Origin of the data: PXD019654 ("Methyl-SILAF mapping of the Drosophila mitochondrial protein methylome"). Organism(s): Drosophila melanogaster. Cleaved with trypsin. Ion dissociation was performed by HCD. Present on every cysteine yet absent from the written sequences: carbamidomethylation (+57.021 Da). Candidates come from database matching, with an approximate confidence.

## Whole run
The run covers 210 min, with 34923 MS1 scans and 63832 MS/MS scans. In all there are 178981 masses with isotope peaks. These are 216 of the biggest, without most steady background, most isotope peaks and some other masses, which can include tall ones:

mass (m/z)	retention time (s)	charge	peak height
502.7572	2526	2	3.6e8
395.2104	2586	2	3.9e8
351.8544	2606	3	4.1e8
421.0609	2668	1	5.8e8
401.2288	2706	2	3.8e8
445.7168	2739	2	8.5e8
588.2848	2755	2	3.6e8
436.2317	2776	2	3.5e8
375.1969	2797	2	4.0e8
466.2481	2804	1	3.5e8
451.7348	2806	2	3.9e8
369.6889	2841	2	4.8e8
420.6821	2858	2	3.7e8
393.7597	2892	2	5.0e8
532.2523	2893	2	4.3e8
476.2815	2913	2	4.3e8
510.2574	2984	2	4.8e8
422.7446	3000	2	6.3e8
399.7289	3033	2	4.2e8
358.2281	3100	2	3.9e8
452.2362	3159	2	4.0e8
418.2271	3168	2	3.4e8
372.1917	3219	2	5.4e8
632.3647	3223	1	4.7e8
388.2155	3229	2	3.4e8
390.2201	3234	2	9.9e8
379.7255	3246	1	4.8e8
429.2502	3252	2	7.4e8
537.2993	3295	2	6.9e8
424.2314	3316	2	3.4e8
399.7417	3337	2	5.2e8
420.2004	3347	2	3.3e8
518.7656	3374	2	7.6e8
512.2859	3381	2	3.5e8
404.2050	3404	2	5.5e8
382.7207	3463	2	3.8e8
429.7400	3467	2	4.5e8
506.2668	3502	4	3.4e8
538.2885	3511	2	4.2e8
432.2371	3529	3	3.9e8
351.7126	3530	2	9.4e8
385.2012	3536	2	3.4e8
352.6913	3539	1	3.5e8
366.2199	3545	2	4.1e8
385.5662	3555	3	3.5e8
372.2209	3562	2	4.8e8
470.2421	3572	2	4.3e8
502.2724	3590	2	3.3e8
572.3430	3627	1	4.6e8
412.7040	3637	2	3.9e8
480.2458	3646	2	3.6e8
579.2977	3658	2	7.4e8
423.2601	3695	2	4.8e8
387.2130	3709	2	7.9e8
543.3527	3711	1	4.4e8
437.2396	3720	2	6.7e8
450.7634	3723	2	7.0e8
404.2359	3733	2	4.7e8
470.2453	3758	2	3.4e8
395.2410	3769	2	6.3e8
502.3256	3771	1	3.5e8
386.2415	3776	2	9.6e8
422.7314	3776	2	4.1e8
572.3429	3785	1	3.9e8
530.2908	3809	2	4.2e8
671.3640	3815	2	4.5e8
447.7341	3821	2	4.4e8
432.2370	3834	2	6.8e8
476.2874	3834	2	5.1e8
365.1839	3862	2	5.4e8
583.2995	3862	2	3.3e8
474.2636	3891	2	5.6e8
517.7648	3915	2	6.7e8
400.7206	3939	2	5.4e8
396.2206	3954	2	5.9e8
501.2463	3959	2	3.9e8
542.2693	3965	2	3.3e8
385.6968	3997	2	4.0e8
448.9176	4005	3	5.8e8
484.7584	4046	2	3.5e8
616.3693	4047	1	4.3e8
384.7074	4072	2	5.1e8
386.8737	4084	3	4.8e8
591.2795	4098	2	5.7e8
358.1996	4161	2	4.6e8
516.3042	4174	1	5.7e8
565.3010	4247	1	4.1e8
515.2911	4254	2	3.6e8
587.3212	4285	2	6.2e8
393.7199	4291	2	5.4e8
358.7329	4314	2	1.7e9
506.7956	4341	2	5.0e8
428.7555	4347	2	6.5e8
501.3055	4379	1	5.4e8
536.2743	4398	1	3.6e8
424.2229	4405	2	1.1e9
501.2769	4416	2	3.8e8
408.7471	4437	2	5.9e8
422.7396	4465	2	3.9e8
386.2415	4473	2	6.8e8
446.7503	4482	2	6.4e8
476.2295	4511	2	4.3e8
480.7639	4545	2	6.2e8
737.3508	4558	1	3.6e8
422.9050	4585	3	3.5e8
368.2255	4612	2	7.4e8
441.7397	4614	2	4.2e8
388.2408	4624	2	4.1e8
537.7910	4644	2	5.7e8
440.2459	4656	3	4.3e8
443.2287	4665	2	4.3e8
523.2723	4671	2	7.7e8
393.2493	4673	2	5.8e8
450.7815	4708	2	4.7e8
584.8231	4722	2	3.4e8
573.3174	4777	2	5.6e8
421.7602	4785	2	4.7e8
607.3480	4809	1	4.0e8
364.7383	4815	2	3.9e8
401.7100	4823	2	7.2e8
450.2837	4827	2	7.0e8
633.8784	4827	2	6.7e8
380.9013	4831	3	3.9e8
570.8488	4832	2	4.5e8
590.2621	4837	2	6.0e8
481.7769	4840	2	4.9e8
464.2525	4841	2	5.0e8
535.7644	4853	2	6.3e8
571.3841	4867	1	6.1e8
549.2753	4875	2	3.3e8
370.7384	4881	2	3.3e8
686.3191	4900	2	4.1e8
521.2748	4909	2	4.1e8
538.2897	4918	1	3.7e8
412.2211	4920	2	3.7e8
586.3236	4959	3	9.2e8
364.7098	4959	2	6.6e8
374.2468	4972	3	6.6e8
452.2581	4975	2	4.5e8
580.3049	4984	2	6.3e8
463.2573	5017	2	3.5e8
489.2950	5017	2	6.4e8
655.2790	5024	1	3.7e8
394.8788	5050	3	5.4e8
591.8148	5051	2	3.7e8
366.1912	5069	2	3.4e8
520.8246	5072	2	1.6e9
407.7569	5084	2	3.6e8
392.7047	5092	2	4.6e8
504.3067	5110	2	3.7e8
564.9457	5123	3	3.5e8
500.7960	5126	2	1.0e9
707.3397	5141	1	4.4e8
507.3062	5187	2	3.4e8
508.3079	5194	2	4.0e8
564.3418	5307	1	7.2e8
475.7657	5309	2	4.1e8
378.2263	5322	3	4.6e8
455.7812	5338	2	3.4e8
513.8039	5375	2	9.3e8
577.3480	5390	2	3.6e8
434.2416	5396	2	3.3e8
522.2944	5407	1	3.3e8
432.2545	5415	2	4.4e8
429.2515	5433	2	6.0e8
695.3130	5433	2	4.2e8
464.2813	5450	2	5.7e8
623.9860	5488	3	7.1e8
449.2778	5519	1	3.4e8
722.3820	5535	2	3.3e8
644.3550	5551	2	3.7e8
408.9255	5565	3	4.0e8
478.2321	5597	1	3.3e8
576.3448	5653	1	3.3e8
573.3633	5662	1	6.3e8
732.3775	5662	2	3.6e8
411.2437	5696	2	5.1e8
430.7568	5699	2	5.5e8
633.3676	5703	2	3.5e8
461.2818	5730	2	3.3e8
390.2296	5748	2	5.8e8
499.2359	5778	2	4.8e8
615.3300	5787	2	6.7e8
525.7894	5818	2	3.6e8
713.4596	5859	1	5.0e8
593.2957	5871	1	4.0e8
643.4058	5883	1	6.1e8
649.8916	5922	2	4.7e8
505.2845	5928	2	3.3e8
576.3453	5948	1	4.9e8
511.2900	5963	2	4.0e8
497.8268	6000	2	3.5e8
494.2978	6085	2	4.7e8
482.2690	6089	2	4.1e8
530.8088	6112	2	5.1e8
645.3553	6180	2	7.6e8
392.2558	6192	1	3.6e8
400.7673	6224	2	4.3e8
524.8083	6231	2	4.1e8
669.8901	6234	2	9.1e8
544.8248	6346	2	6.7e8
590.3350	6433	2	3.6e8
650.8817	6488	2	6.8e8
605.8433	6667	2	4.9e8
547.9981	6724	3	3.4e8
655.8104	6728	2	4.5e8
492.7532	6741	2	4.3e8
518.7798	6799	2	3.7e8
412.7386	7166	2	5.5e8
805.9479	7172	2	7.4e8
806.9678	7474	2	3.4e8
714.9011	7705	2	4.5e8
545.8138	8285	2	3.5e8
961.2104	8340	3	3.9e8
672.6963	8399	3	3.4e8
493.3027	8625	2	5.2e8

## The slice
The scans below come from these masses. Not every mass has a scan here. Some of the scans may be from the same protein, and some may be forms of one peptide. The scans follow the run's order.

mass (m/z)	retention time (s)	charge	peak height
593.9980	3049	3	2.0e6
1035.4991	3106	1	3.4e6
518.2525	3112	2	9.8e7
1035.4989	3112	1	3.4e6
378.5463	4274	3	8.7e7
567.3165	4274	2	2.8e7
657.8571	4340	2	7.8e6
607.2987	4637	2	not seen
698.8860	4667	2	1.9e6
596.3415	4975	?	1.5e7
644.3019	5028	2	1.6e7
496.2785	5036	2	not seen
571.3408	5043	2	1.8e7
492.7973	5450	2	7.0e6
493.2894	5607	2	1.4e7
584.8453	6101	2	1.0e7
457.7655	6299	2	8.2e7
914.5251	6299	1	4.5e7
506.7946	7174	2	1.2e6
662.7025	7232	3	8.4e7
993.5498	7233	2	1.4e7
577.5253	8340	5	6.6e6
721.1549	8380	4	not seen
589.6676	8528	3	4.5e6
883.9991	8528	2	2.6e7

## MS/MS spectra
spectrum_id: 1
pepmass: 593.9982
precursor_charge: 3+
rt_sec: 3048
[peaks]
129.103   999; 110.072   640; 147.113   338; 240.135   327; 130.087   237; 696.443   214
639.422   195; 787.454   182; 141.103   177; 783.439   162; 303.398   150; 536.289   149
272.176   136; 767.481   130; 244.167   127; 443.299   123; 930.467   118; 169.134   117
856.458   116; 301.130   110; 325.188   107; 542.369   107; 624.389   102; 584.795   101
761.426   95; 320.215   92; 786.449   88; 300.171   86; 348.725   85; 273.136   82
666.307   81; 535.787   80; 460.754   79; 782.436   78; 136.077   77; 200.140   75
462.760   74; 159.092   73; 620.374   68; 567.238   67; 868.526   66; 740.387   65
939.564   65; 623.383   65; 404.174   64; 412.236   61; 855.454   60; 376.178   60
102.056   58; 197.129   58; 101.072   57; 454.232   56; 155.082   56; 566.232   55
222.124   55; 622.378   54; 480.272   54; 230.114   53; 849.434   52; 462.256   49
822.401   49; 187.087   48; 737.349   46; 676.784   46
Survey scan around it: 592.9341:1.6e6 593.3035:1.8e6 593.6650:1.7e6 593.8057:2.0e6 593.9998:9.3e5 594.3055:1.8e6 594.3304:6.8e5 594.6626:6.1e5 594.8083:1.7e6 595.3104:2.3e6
Proposed sequence: EKPVQEEATAGPVAKPK via the M+1 peak
ID confidence: confident, 99%
Protein: Proton-coupled zinc antiporter SLC30A9, mitochondrial (ZnT49B, A1Z936)
Fragment assignments:
147.113 y1+
244.167 y2+
443.299 y4+
542.369 y5+
639.422 y6+
320.215 y6++
696.443 y7+
348.725 y7++
767.481 y8+
868.526 y9+
939.564 y10+
761.426 y15++
129.103 y1-H2O+
130.087 y1-NH3+
240.135 b2-H2O+
822.401 b7-H2O+
102.056 a1+
230.114 internal TAG
325.188 internal PVQ
454.232 internal PVQE
101.072 Q immonium

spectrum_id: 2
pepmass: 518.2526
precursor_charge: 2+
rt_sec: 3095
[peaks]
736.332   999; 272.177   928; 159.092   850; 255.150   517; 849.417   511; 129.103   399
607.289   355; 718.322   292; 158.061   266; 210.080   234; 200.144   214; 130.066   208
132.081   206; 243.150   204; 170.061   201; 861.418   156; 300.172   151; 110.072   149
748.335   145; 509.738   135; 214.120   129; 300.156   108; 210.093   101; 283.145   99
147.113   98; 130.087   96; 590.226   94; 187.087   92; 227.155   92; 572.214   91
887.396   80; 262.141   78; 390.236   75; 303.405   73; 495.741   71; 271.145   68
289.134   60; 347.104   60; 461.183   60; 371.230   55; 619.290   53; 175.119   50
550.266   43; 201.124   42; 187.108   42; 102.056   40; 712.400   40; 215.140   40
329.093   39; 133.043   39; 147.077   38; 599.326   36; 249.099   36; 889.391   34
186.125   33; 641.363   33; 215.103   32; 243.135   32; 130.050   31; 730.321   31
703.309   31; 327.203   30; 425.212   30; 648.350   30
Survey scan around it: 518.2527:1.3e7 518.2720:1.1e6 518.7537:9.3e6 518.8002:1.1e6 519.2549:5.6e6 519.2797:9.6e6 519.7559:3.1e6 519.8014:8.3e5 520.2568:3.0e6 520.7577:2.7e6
Proposed sequence: WLEGCKDK
ID confidence: confident, 99%
Protein: Cytochrome c oxidase subunit 5A, mitochondrial (COX5A, Q94514)
Fragment assignments:
147.113 y1+
262.141 y2+
390.236 y3+
550.266 y4+
607.289 y5+
736.332 y6+
849.417 y7+
425.212 y7++
300.172 b2+
889.391 b7+
129.103 y1-H2O+
130.087 y1-NH3+
718.322 y6-H2O+
272.177 a2+
509.738 precursor-NH3++
215.140 internal LE-CO
243.135 internal LE
289.134 internal CK
300.156 internal LEG
329.093 internal EGC-H2O
347.104 internal EGC
461.183 internal GCKD
102.056 E immonium
133.043 C(cam) immonium
159.092 W immonium

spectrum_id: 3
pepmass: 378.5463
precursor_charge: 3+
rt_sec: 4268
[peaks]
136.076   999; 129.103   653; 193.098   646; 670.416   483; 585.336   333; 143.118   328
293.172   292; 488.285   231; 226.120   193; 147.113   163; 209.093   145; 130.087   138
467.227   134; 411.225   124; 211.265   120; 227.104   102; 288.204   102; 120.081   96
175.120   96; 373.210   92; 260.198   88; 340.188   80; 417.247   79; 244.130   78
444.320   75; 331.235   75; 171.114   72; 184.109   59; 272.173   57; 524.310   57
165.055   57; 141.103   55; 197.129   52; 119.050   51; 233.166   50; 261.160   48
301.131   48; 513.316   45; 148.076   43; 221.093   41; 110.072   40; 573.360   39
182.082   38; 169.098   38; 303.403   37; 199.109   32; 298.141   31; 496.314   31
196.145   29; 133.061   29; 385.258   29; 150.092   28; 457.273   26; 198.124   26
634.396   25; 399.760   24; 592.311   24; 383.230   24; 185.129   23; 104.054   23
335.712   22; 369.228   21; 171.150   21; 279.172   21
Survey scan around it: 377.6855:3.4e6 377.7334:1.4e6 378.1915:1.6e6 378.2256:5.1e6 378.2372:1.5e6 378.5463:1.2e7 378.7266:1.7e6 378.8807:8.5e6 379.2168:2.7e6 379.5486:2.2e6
Proposed sequence: GYDKPELALK
ID confidence: confident, 99%
Protein: Cytochrome c oxidase subunit 5A, mitochondrial (COX5A, Q94514)
Fragment assignments:
147.113 y1+
260.198 y2+
331.235 y3+
444.320 y4+
573.360 y5+
670.416 y6+
335.712 y6++
399.760 y7++
457.273 y8++
221.093 b2+
129.103 y1-H2O+
130.087 y1-NH3+
193.098 a2+
340.188 internal PEL
411.225 internal PELA
524.310 internal PELAL
136.076 Y immonium

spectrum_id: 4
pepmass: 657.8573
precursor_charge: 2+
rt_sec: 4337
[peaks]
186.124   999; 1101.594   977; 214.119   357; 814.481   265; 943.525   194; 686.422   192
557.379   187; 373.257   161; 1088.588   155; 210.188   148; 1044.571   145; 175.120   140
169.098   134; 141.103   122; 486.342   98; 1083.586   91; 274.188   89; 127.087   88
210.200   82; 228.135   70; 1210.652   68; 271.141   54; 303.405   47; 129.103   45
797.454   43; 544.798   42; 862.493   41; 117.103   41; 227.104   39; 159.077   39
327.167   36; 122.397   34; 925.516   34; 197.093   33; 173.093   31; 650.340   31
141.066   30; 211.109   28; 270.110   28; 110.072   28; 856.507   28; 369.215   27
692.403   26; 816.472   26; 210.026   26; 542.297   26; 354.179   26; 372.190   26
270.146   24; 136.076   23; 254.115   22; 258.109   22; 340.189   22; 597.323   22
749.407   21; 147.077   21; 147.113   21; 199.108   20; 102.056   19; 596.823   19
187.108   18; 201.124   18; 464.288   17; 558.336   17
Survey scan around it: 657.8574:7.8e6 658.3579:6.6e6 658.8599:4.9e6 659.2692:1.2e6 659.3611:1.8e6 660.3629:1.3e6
Proposed sequence: NVGTEQEAIVVR
ID confidence: confident, 99%
Protein: Cuticle protein DCP2 (Lcp65Ac, P92181)
Fragment assignments:
175.120 y1+
274.188 y2+
373.257 y3+
486.342 y4+
557.379 y5+
686.422 y6+
814.481 y7+
943.525 y8+
1044.571 y9+
1101.594 y10+
214.119 b2+
271.141 b3+
372.190 b4+
797.454 y7-NH3+
925.516 y8-H2O+
1083.586 y10-H2O+
542.297 y10-H2O++
197.093 b2-NH3+
254.115 b3-NH3+
354.179 b4-H2O+
186.124 a2+
141.066 internal GT-H2O
159.077 internal GT
258.109 internal EQ
102.056 E immonium

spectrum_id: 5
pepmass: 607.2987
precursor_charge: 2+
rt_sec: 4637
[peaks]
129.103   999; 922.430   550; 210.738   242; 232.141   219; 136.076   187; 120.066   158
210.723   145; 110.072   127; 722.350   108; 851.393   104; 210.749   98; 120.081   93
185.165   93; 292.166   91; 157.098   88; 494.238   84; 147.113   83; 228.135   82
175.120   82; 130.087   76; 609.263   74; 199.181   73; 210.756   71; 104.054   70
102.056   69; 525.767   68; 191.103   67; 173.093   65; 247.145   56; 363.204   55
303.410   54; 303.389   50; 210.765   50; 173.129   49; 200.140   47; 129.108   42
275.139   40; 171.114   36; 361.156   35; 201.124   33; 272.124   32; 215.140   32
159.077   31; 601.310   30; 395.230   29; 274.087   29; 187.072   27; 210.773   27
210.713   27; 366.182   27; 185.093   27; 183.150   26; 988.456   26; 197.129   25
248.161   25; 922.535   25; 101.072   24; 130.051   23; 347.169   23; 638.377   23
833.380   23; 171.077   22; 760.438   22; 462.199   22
Proposed sequence: YKAELDFDGR
ID confidence: confident, 99%
Protein: Proton-coupled zinc antiporter SLC30A9, mitochondrial (ZnT49B, A1Z936)
Fragment assignments:
175.120 y1+
232.141 y2+
347.169 y3+
494.238 y4+
609.263 y5+
722.350 y6+
851.393 y7+
922.430 y8+
525.767 y9++
292.166 b2+
363.204 b3+
833.380 y7-H2O+
275.139 b2-NH3+
102.056 E immonium
120.081 F immonium
136.076 Y immonium

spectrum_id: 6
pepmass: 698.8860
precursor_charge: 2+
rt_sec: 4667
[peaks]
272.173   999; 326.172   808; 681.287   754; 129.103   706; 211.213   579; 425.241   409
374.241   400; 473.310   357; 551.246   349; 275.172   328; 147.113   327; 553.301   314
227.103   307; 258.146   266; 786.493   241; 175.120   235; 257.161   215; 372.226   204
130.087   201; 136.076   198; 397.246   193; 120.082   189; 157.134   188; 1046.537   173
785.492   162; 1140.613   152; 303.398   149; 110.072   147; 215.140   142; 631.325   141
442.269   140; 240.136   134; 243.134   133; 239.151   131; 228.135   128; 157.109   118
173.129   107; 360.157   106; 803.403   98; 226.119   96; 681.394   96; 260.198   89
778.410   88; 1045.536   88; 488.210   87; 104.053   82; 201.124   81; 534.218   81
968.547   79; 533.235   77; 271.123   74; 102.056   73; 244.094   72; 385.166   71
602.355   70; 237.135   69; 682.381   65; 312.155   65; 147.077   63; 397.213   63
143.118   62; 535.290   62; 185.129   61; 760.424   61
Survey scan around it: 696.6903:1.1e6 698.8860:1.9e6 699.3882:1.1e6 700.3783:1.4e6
Proposed sequence: KQYQQNLFTVK
ID confidence: probable, 90%
Protein: Proton-coupled zinc antiporter SLC30A9, mitochondrial (ZnT49B, A1Z936)
Fragment assignments:
147.113 y1+
425.241 y7++
1140.613 y9+
257.161 b2+
129.103 y1-H2O+
130.087 y1-NH3+
239.151 b2-H2O+
240.136 b2-NH3+
120.082 F immonium
136.076 Y immonium

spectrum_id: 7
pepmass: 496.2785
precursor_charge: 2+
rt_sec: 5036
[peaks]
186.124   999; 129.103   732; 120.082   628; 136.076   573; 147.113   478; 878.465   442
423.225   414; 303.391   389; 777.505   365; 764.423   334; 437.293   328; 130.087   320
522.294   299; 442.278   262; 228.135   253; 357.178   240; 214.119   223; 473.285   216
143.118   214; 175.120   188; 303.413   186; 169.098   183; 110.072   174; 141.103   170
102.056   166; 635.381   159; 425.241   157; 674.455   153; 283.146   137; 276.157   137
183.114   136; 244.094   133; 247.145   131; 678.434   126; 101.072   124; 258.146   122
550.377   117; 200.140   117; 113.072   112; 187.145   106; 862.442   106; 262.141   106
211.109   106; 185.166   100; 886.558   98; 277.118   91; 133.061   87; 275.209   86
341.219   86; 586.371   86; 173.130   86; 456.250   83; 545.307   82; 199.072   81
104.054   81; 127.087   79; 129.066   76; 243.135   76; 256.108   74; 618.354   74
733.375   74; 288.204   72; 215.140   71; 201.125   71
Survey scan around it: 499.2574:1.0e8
Proposed sequence: INEIVFEK
ID confidence: confident, 99%
Protein: Proton-coupled zinc antiporter SLC30A9, mitochondrial (ZnT49B, A1Z936)
Fragment assignments:
147.113 y1+
276.157 y2+
423.225 y3+
522.294 y4+
635.381 y5+
764.423 y6+
878.465 y7+
228.135 b2+
357.178 b3+
129.103 y1-H2O+
130.087 y1-NH3+
258.146 y2-H2O+
618.354 y5-NH3+
211.109 b2-NH3+
200.140 a2+
456.250 internal NEIV
102.056 E immonium
120.082 F immonium

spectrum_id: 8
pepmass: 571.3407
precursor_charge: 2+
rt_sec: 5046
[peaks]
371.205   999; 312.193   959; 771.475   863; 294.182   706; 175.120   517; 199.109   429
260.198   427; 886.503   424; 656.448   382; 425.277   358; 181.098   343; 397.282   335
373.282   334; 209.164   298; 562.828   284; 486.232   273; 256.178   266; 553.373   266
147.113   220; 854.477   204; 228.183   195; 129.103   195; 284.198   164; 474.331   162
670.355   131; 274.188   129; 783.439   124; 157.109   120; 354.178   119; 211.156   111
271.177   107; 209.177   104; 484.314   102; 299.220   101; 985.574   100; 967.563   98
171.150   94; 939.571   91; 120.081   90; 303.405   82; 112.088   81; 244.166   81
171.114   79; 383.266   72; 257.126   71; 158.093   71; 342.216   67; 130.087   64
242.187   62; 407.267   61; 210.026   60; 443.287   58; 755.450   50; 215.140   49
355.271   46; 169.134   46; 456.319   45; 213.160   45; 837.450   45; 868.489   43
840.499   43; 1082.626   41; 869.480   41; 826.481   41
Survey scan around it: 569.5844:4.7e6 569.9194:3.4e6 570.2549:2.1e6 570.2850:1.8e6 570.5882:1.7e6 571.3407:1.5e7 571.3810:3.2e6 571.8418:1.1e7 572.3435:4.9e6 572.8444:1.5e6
Proposed sequence: RVN[+0.9840]DIALAIR
ID confidence: confident, 99%
Protein: Cytochrome c oxidase subunit 5A, mitochondrial (COX5A, Q94514)
Fragment assignments:
175.120 y1+
656.448 y6+
771.475 y7+
886.503 y8+
985.574 y9+
256.178 b2+
371.205 b3+
486.232 b4+
670.355 b6+
783.439 b7+
854.477 b8+
967.563 b9+
157.109 y1-H2O+
158.093 y1-NH3+
271.177 y2-NH3+
342.216 y3-NH3+
868.489 y8-H2O+
869.480 y8-NH3+
354.178 b3-NH3+
837.450 b8-NH3+
228.183 a2+
826.481 a8+
939.571 a9+
562.828 precursor-NH3++
112.088 R-NH3 immonium

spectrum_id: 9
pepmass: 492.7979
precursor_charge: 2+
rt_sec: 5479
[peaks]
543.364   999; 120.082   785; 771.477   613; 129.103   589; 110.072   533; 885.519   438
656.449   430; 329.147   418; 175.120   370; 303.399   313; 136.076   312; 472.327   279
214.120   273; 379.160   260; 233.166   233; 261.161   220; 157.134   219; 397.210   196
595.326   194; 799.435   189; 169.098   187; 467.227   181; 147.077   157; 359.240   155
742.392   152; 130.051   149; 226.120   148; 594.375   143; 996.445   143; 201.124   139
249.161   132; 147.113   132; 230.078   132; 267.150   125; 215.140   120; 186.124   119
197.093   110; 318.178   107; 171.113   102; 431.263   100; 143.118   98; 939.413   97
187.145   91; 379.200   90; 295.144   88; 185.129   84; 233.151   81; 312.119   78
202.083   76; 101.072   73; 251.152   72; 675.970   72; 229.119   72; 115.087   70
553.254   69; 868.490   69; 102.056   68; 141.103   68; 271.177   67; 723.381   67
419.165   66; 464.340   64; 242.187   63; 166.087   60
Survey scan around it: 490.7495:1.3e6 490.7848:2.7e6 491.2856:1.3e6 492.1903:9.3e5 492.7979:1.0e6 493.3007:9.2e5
Compared with scan 8, the neutral mass is about 157.09 Da lighter. The peaks in common include that scan's y1+, y6+ and y7+. Moved by the same mass: scan 8's b3+ to 214.120 (b2+ here), b4+ to 329.147 (b3+ here).
Proposed sequence: VNDIALAIR
ID confidence: confident, 99%
Protein: Cytochrome c oxidase subunit 5A, mitochondrial (COX5A, Q94514)
Fragment assignments:
175.120 y1+
359.240 y3+
472.327 y4+
543.364 y5+
656.449 y6+
771.477 y7+
885.519 y8+
214.120 b2+
329.147 b3+
271.177 y2-NH3+
868.490 y8-NH3+
197.093 b2-NH3+
312.119 b3-NH3+
186.124 a2+

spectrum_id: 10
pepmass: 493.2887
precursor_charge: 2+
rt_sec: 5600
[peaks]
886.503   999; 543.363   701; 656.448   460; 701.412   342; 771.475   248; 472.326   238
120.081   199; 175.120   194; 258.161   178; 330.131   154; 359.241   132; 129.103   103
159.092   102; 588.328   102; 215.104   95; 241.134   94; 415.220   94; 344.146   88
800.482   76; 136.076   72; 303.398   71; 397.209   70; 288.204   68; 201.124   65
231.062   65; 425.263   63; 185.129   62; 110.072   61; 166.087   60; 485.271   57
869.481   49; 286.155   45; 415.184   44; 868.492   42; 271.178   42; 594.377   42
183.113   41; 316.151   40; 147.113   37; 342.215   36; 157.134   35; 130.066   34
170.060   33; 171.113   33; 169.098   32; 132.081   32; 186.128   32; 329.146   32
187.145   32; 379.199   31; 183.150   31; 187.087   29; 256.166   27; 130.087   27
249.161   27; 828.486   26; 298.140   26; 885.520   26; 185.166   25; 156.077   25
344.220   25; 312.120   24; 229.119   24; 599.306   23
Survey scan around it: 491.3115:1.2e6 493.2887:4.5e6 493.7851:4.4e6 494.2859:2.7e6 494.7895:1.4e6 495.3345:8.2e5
Compared with scan 9, this peptide measures about 0.98 Da heavier. Shared peaks include that scan's y1+, y3+, y4+, y5+, y6+ and y7+. Shifted by that mass: scan 9's b2+ to 215.104, b3+ to 330.131, y8+ to 886.503.
Proposed sequence: VN[+0.9840]DIALAIR
ID confidence: confident, 99%
Protein: Cytochrome c oxidase subunit 5A, mitochondrial (COX5A, Q94514)
Fragment assignments:
175.120 y1+
288.204 y2+
359.241 y3+
472.326 y4+
543.363 y5+
656.448 y6+
771.475 y7+
886.503 y8+
215.104 b2+
330.131 b3+
271.178 y2-NH3+
342.215 y3-NH3+
868.492 y8-H2O+
869.481 y8-NH3+
312.120 b3-H2O+
157.134 internal IA-CO
185.129 internal IA
201.124 internal DI-CO
229.119 internal DI
231.062 internal N[+0.9840]D
256.166 internal ALA
344.146 internal N[+0.9840]DI
415.184 internal N[+0.9840]DIA

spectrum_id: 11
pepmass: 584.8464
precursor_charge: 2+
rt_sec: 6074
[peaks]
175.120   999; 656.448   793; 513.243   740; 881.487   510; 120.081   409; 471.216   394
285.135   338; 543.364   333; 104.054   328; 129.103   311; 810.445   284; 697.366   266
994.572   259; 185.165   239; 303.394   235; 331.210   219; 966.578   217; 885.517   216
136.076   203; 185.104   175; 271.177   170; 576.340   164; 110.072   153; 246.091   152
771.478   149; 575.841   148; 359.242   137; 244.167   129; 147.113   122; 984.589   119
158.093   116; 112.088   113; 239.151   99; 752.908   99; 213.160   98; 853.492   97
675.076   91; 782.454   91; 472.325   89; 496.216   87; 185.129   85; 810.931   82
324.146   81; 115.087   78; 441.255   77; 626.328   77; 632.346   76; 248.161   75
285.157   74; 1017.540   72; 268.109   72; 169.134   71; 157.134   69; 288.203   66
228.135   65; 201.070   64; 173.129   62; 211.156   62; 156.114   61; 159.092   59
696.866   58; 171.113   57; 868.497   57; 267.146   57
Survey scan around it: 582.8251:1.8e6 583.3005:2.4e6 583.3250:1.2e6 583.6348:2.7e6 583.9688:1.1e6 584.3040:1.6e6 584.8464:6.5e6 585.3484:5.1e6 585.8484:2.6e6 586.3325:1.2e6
Compared with scan 8, the neutral mass is about 27.01 Da heavier. Recurring here: that scan's y1+, y6+ and y7+. Moved by the same mass: scan 8's b4+ to 513.243, b6+ to 697.366, b7+ to 810.445, b8+ to 881.487, b9+ to 994.572.
Proposed sequence: [+27.9949]-RVNDIALAIR
ID confidence: probable, 90%
Protein: Cytochrome c oxidase subunit 5A, mitochondrial (COX5A, Q94514)
Fragment assignments:
175.120 y1+
288.203 y2+
359.242 y3+
472.325 y4+
543.364 y5+
656.448 y6+
771.478 y7+
885.517 y8+
984.589 y9+
185.104 b1+
513.243 b4+
626.328 b5+
697.366 b6+
810.445 b7+
881.487 b8+
994.572 b9+
158.093 y1-NH3+
271.177 y2-NH3+
868.497 y8-NH3+
966.578 y9-H2O+
267.146 b2-NH3+
496.216 b4-NH3+
782.454 a7+
853.492 a8+
575.841 precursor-H2O++
157.134 internal IA-CO
185.129 internal IA
112.088 R-NH3 immonium
576.340 precursor-H2O++ iso1

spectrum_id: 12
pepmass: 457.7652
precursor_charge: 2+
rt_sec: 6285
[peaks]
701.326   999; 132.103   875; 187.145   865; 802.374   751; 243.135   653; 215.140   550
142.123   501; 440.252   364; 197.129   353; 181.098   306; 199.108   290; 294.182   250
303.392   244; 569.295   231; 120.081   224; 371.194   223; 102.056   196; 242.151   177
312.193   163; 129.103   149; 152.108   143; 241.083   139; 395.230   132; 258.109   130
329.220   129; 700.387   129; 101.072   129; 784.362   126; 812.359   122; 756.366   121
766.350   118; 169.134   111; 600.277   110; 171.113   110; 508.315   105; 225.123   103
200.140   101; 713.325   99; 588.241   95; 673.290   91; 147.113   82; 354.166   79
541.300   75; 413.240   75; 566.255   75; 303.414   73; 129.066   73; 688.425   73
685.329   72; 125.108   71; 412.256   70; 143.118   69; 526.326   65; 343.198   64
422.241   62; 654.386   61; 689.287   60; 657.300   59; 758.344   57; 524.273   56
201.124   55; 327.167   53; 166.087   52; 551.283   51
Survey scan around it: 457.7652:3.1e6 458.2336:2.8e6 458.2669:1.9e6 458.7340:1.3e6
Proposed sequence: ITPTLQEL
ID confidence: confident, 99%
Protein: Cytochrome c oxidase subunit 5A, mitochondrial (COX5A, Q94514)
Fragment assignments:
132.103 y1+
700.387 y6+
215.140 b2+
312.193 b3+
413.240 b4+
526.326 b5+
654.386 b6+
243.135 y2-H2O+
371.194 y3-H2O+
197.129 b2-H2O+
294.182 b3-H2O+
395.230 b4-H2O+
508.315 b5-H2O+
187.145 a2+
343.198 internal TLQ
440.252 internal PTLQ
569.295 internal PTLQE
101.072 Q immonium
102.056 E immonium

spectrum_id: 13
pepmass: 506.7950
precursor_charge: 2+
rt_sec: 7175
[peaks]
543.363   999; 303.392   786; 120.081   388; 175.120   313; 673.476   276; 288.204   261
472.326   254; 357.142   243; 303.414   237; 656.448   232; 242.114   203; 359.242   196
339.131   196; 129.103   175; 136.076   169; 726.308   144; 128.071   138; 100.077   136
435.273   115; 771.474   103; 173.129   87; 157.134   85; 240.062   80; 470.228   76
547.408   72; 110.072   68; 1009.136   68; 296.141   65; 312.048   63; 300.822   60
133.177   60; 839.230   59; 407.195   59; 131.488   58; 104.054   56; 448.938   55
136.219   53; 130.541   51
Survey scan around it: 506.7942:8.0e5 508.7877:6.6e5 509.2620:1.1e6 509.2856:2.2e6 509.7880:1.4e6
Against scan 9, this peptide measures about 27.99 Da heavier. Shared peaks include scan 9's y1+, y3+, y4+, y5+, y6+ and y7+. Shifted by that mass: that scan's b2+ to 242.114, b3+ to 357.142.
Proposed sequence: [+27.9949]-VNDIALAIR
ID confidence: probable, 90%
Protein: Cytochrome c oxidase subunit 5A, mitochondrial (COX5A, Q94514)
Fragment assignments:
175.120 y1+
288.204 y2+
359.242 y3+
472.326 y4+
543.363 y5+
656.448 y6+
771.474 y7+
128.071 b1+
242.114 b2+
357.142 b3+
470.228 b4+
339.131 b3-H2O+
100.077 a1+

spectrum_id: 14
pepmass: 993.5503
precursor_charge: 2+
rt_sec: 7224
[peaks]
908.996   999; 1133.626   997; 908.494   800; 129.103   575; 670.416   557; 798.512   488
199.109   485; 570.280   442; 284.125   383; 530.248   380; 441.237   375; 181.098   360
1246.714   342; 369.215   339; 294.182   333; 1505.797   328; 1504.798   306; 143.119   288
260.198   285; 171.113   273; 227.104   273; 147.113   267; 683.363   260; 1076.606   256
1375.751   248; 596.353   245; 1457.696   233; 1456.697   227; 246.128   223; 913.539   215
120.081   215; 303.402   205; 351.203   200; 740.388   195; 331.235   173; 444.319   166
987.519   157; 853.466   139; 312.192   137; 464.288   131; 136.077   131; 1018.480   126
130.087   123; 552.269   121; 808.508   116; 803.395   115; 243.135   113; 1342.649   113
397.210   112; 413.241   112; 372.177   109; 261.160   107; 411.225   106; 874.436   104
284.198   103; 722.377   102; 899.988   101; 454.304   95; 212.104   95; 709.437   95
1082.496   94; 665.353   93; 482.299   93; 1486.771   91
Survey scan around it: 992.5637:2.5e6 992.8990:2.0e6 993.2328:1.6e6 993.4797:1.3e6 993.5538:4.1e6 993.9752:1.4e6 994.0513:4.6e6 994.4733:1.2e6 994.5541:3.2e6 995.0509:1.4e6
Against scan 3, the neutral mass is about 852.47 Da heavier. The peaks in common include that scan's y1+, y2+, y3+, y4+ and y6+.
Proposed sequence: GIPTIEELGYDKPELALK
ID confidence: confident, 99%
Protein: Cytochrome c oxidase subunit 5A, mitochondrial (COX5A, Q94514)
Fragment assignments:
147.113 y1+
260.198 y2+
331.235 y3+
444.319 y4+
670.416 y6+
798.512 y7+
913.539 y8+
1076.606 y9+
1133.626 y10+
1246.714 y11+
1375.751 y12+
1504.798 y13+
908.494 y16++
171.113 b2+
369.215 b4+
482.299 b5+
740.388 b7+
853.466 b8+
129.103 y1-H2O+
130.087 y1-NH3+
899.988 y16-NH3++
351.203 b4-H2O+
464.288 b5-H2O+
722.377 b7-H2O+
143.119 a2+
454.304 a5+
181.098 internal PT-H2O
199.109 internal PT
227.104 internal PE
243.135 internal IE
294.182 internal IPT-H2O
312.192 internal IPT
372.177 internal IEE
411.225 internal PELA
441.237 internal PTIE
570.280 internal PTIEE
683.363 internal PTIEEL
136.077 Y immonium
908.996 y16++ iso1
1505.797 y13+ iso1

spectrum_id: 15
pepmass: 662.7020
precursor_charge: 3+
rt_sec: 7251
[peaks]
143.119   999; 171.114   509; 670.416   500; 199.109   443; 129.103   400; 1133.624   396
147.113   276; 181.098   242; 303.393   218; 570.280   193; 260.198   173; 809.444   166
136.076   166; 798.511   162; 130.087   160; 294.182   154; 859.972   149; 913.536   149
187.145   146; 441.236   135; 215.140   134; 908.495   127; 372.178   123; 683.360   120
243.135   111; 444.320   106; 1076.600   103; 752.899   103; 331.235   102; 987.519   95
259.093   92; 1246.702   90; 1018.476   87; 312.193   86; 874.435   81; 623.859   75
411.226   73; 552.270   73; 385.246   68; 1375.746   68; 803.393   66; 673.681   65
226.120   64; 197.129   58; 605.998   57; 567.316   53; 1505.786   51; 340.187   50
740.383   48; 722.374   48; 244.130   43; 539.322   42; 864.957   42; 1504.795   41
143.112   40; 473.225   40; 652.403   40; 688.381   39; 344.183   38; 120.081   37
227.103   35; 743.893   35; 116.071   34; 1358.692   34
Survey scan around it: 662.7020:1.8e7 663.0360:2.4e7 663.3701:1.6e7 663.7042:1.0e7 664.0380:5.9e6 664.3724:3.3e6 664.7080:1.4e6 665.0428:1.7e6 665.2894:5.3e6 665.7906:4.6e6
The same neutral mass as scan 14, at another charge and at about the same time. Shared peaks include that scan's y7+, y8+, y9+, y10+, y11+, y12+, y13+ and y16++.
Proposed sequence: GIPTIEELGYDKPELALK
ID confidence: confident, 99%
Protein: Cytochrome c oxidase subunit 5A, mitochondrial (COX5A, Q94514)
Fragment assignments:
147.113 y1+
260.198 y2+
331.235 y3+
444.320 y4+
670.416 y6+
798.511 y7+
913.536 y8+
1076.600 y9+
1133.624 y10+
567.316 y10++
1246.702 y11+
623.859 y11++
1375.746 y12+
688.381 y12++
1504.795 y13+
752.899 y13++
809.444 y14++
859.972 y15++
908.495 y16++
605.998 y16+++
171.114 b2+
740.383 b7+
129.103 y1-H2O+
130.087 y1-NH3+
652.403 y6-H2O+
743.893 y13-H2O++
722.374 b7-H2O+
143.119 a2+
181.098 internal PT-H2O
187.145 internal TI-CO
197.129 internal TI-H2O
199.109 internal PT
215.140 internal TI
227.103 internal PE
243.135 internal IE
244.130 internal DK
259.093 internal EE
294.182 internal IPT-H2O
312.193 internal IPT
340.187 internal PEL
344.183 internal TIE
372.178 internal IEE
411.226 internal PELA
441.236 internal PTIE
473.225 internal TIEE
570.280 internal PTIEE
683.360 internal PTIEEL
136.076 Y immonium
1505.786 y13+ iso1

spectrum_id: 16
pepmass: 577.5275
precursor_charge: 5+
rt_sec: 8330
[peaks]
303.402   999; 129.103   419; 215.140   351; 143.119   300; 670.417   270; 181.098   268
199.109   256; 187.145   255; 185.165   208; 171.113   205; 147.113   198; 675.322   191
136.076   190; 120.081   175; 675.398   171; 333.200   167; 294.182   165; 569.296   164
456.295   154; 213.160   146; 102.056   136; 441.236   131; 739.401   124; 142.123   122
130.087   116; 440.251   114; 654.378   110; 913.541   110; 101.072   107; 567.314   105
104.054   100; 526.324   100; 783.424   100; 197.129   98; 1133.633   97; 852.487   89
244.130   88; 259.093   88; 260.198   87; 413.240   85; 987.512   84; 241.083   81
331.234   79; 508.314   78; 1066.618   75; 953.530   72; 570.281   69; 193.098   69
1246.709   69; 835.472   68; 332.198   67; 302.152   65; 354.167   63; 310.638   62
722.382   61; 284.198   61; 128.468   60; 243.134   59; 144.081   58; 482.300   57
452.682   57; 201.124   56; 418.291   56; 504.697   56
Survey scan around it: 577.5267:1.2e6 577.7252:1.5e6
Proposed sequence: ITPTLQELGIPTIEELGYDKPELALK via the M+2 peak
ID confidence: confident, 99%
Protein: Cytochrome c oxidase subunit 5A, mitochondrial (COX5A, Q94514)
Fragment assignments:
147.113 y1+
260.198 y2+
331.234 y3+
670.417 y6+
913.541 y8+
1133.633 y10+
567.314 y10++
1246.709 y11+
215.140 b2+
413.240 b4+
526.324 b5+
654.378 b6+
783.424 b7+
953.530 b9+
1066.618 b10+
129.103 y1-H2O+
130.087 y1-NH3+
197.129 b2-H2O+
294.182 b3-H2O+
508.314 b5-H2O+
187.145 a2+
284.198 a3+
440.251 internal PTLQ
441.236 internal PTIE
569.296 internal PTLQE
570.281 internal PTIEE
101.072 Q immonium
102.056 E immonium
136.076 Y immonium

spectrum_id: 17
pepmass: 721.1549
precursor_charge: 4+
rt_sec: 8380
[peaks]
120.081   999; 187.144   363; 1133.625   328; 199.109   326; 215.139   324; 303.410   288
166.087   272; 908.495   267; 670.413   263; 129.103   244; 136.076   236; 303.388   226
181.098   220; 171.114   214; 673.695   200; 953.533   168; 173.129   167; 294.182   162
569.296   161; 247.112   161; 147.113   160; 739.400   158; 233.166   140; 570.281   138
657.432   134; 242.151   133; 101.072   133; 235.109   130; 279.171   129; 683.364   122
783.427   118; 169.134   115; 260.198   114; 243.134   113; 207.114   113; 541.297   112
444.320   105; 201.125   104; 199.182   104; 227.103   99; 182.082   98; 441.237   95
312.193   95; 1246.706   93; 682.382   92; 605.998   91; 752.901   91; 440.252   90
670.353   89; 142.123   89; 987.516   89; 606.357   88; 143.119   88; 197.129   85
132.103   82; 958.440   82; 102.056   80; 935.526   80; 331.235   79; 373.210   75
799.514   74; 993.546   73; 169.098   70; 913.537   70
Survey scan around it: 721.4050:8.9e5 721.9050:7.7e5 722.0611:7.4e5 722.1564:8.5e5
Against scan 14, the neutral mass is about 895.50 Da heavier. Shared peaks include that scan's y2+, y3+, y4+, y6+, y8+, y10+, y11+ and y16++.
Proposed sequence: ITPTLQELGIPTIEELGYDKPELALK
ID confidence: confident, 99%
Protein: Cytochrome c oxidase subunit 5A, mitochondrial (COX5A, Q94514)
Fragment assignments:
147.113 y1+
260.198 y2+
331.235 y3+
444.320 y4+
670.413 y6+
913.537 y8+
1133.625 y10+
1246.706 y11+
752.901 y13++
908.495 y16++
605.998 y16+++
993.546 y18++
215.139 b2+
312.193 b3+
783.427 b7+
953.533 b9+
129.103 y1-H2O+
197.129 b2-H2O+
294.182 b3-H2O+
935.526 b9-H2O+
187.144 a2+
440.252 internal PTLQ
441.237 internal PTIE
569.296 internal PTLQE
570.281 internal PTIEE
682.382 internal PTLQEL
683.364 internal PTIEEL
101.072 Q immonium
102.056 E immonium
136.076 Y immonium

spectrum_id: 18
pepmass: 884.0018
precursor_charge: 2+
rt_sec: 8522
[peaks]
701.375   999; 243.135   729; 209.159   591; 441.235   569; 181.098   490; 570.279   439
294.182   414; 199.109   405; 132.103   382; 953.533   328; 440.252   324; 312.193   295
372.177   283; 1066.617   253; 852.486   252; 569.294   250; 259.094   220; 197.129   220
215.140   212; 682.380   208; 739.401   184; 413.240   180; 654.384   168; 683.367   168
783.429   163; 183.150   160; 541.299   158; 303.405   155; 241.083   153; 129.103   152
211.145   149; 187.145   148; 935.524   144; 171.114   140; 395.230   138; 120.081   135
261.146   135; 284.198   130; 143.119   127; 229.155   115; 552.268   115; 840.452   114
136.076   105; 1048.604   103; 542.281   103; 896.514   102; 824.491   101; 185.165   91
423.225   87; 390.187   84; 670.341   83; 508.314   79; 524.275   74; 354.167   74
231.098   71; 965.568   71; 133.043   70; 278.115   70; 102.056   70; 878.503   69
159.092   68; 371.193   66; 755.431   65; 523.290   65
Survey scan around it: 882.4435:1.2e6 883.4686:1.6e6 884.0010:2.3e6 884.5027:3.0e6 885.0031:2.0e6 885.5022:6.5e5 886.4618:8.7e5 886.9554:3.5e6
Compared with scan 12, the neutral mass is about 852.47 Da heavier. Shared peaks include scan 12's b2+, b3+, b4+, b6+ and y1+.
Proposed sequence: ITPTLQELGIPTIEEL
ID confidence: probable, 95%
Protein: Cytochrome c oxidase subunit 5A, mitochondrial (COX5A, Q94514)
Fragment assignments:
132.103 y1+
261.146 y2+
390.187 y3+
701.375 y6+
215.140 b2+
312.193 b3+
413.240 b4+
654.384 b6+
783.429 b7+
896.514 b8+
953.533 b9+
1066.617 b10+
243.135 y2-H2O+
372.177 y3-H2O+
683.367 y6-H2O+
197.129 b2-H2O+
294.182 b3-H2O+
395.230 b4-H2O+
508.314 b5-H2O+
878.503 b8-H2O+
935.524 b9-H2O+
1048.604 b10-H2O+
187.145 a2+
284.198 a3+
755.431 a7+
143.119 internal LG-CO
171.114 internal LG
181.098 internal TP-H2O
183.150 internal IP-CO
199.109 internal TP
211.145 internal IP
231.098 internal EE-CO
241.083 internal EE-H2O
259.094 internal EE
371.193 internal LQE
440.252 internal PTLQ
441.235 internal PTIE
569.294 internal PTLQE
570.279 internal PTIEE
682.380 internal PTLQEL
102.056 E immonium

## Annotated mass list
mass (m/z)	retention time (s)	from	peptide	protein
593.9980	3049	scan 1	EKPVQEEATAGPVAKPK via the M+1 peak	ZnT49B
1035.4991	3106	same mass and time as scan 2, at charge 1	WLEGCKDK	COX5A
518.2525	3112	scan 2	WLEGCKDK	COX5A
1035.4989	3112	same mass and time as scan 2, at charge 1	WLEGCKDK	COX5A
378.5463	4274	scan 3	GYDKPELALK	COX5A
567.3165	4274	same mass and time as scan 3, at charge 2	GYDKPELALK	COX5A
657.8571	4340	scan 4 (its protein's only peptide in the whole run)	NVGTEQEAIVVR	Lcp65Ac (rests on one peptide)
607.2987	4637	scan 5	YKAELDFDGR	ZnT49B
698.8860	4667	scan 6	KQYQQNLFTVK	ZnT49B
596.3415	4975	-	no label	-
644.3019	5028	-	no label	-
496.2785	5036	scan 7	INEIVFEK	ZnT49B
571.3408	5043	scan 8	RVN[+0.9840]DIALAIR	COX5A
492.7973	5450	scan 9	VNDIALAIR	COX5A
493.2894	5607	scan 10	VN[+0.9840]DIALAIR	COX5A
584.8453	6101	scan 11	[+27.9949]-RVNDIALAIR	COX5A
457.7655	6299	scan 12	ITPTLQEL	COX5A
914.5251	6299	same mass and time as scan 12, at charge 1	ITPTLQEL	COX5A
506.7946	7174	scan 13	[+27.9949]-VNDIALAIR	COX5A
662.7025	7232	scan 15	GIPTIEELGYDKPELALK	COX5A
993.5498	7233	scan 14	GIPTIEELGYDKPELALK	COX5A
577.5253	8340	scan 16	ITPTLQELGIPTIEELGYDKPELALK via the M+2 peak	COX5A
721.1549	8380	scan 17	ITPTLQELGIPTIEELGYDKPELALK	COX5A
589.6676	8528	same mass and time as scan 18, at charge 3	ITPTLQELGIPTIEEL	COX5A
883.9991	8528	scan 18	ITPTLQELGIPTIEEL	COX5A

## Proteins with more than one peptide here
- Scans 1, 5, 6 and 7: 4 peptides of Proton-coupled zinc antiporter SLC30A9, mitochondrial (ZnT49B, A1Z936). These scans cover residues 67-83, 108-115, 286-296 and 577-586 of its 655 residues.
- Scans 2, 3, 8, 9, 10, 11, 12, 13, 14, 15, 16, 17 and 18: 8 peptides of Cytochrome c oxidase subunit 5A, mitochondrial (COX5A, Q94514). These scans cover residues 86-103 and 119-144 of its 149 residues.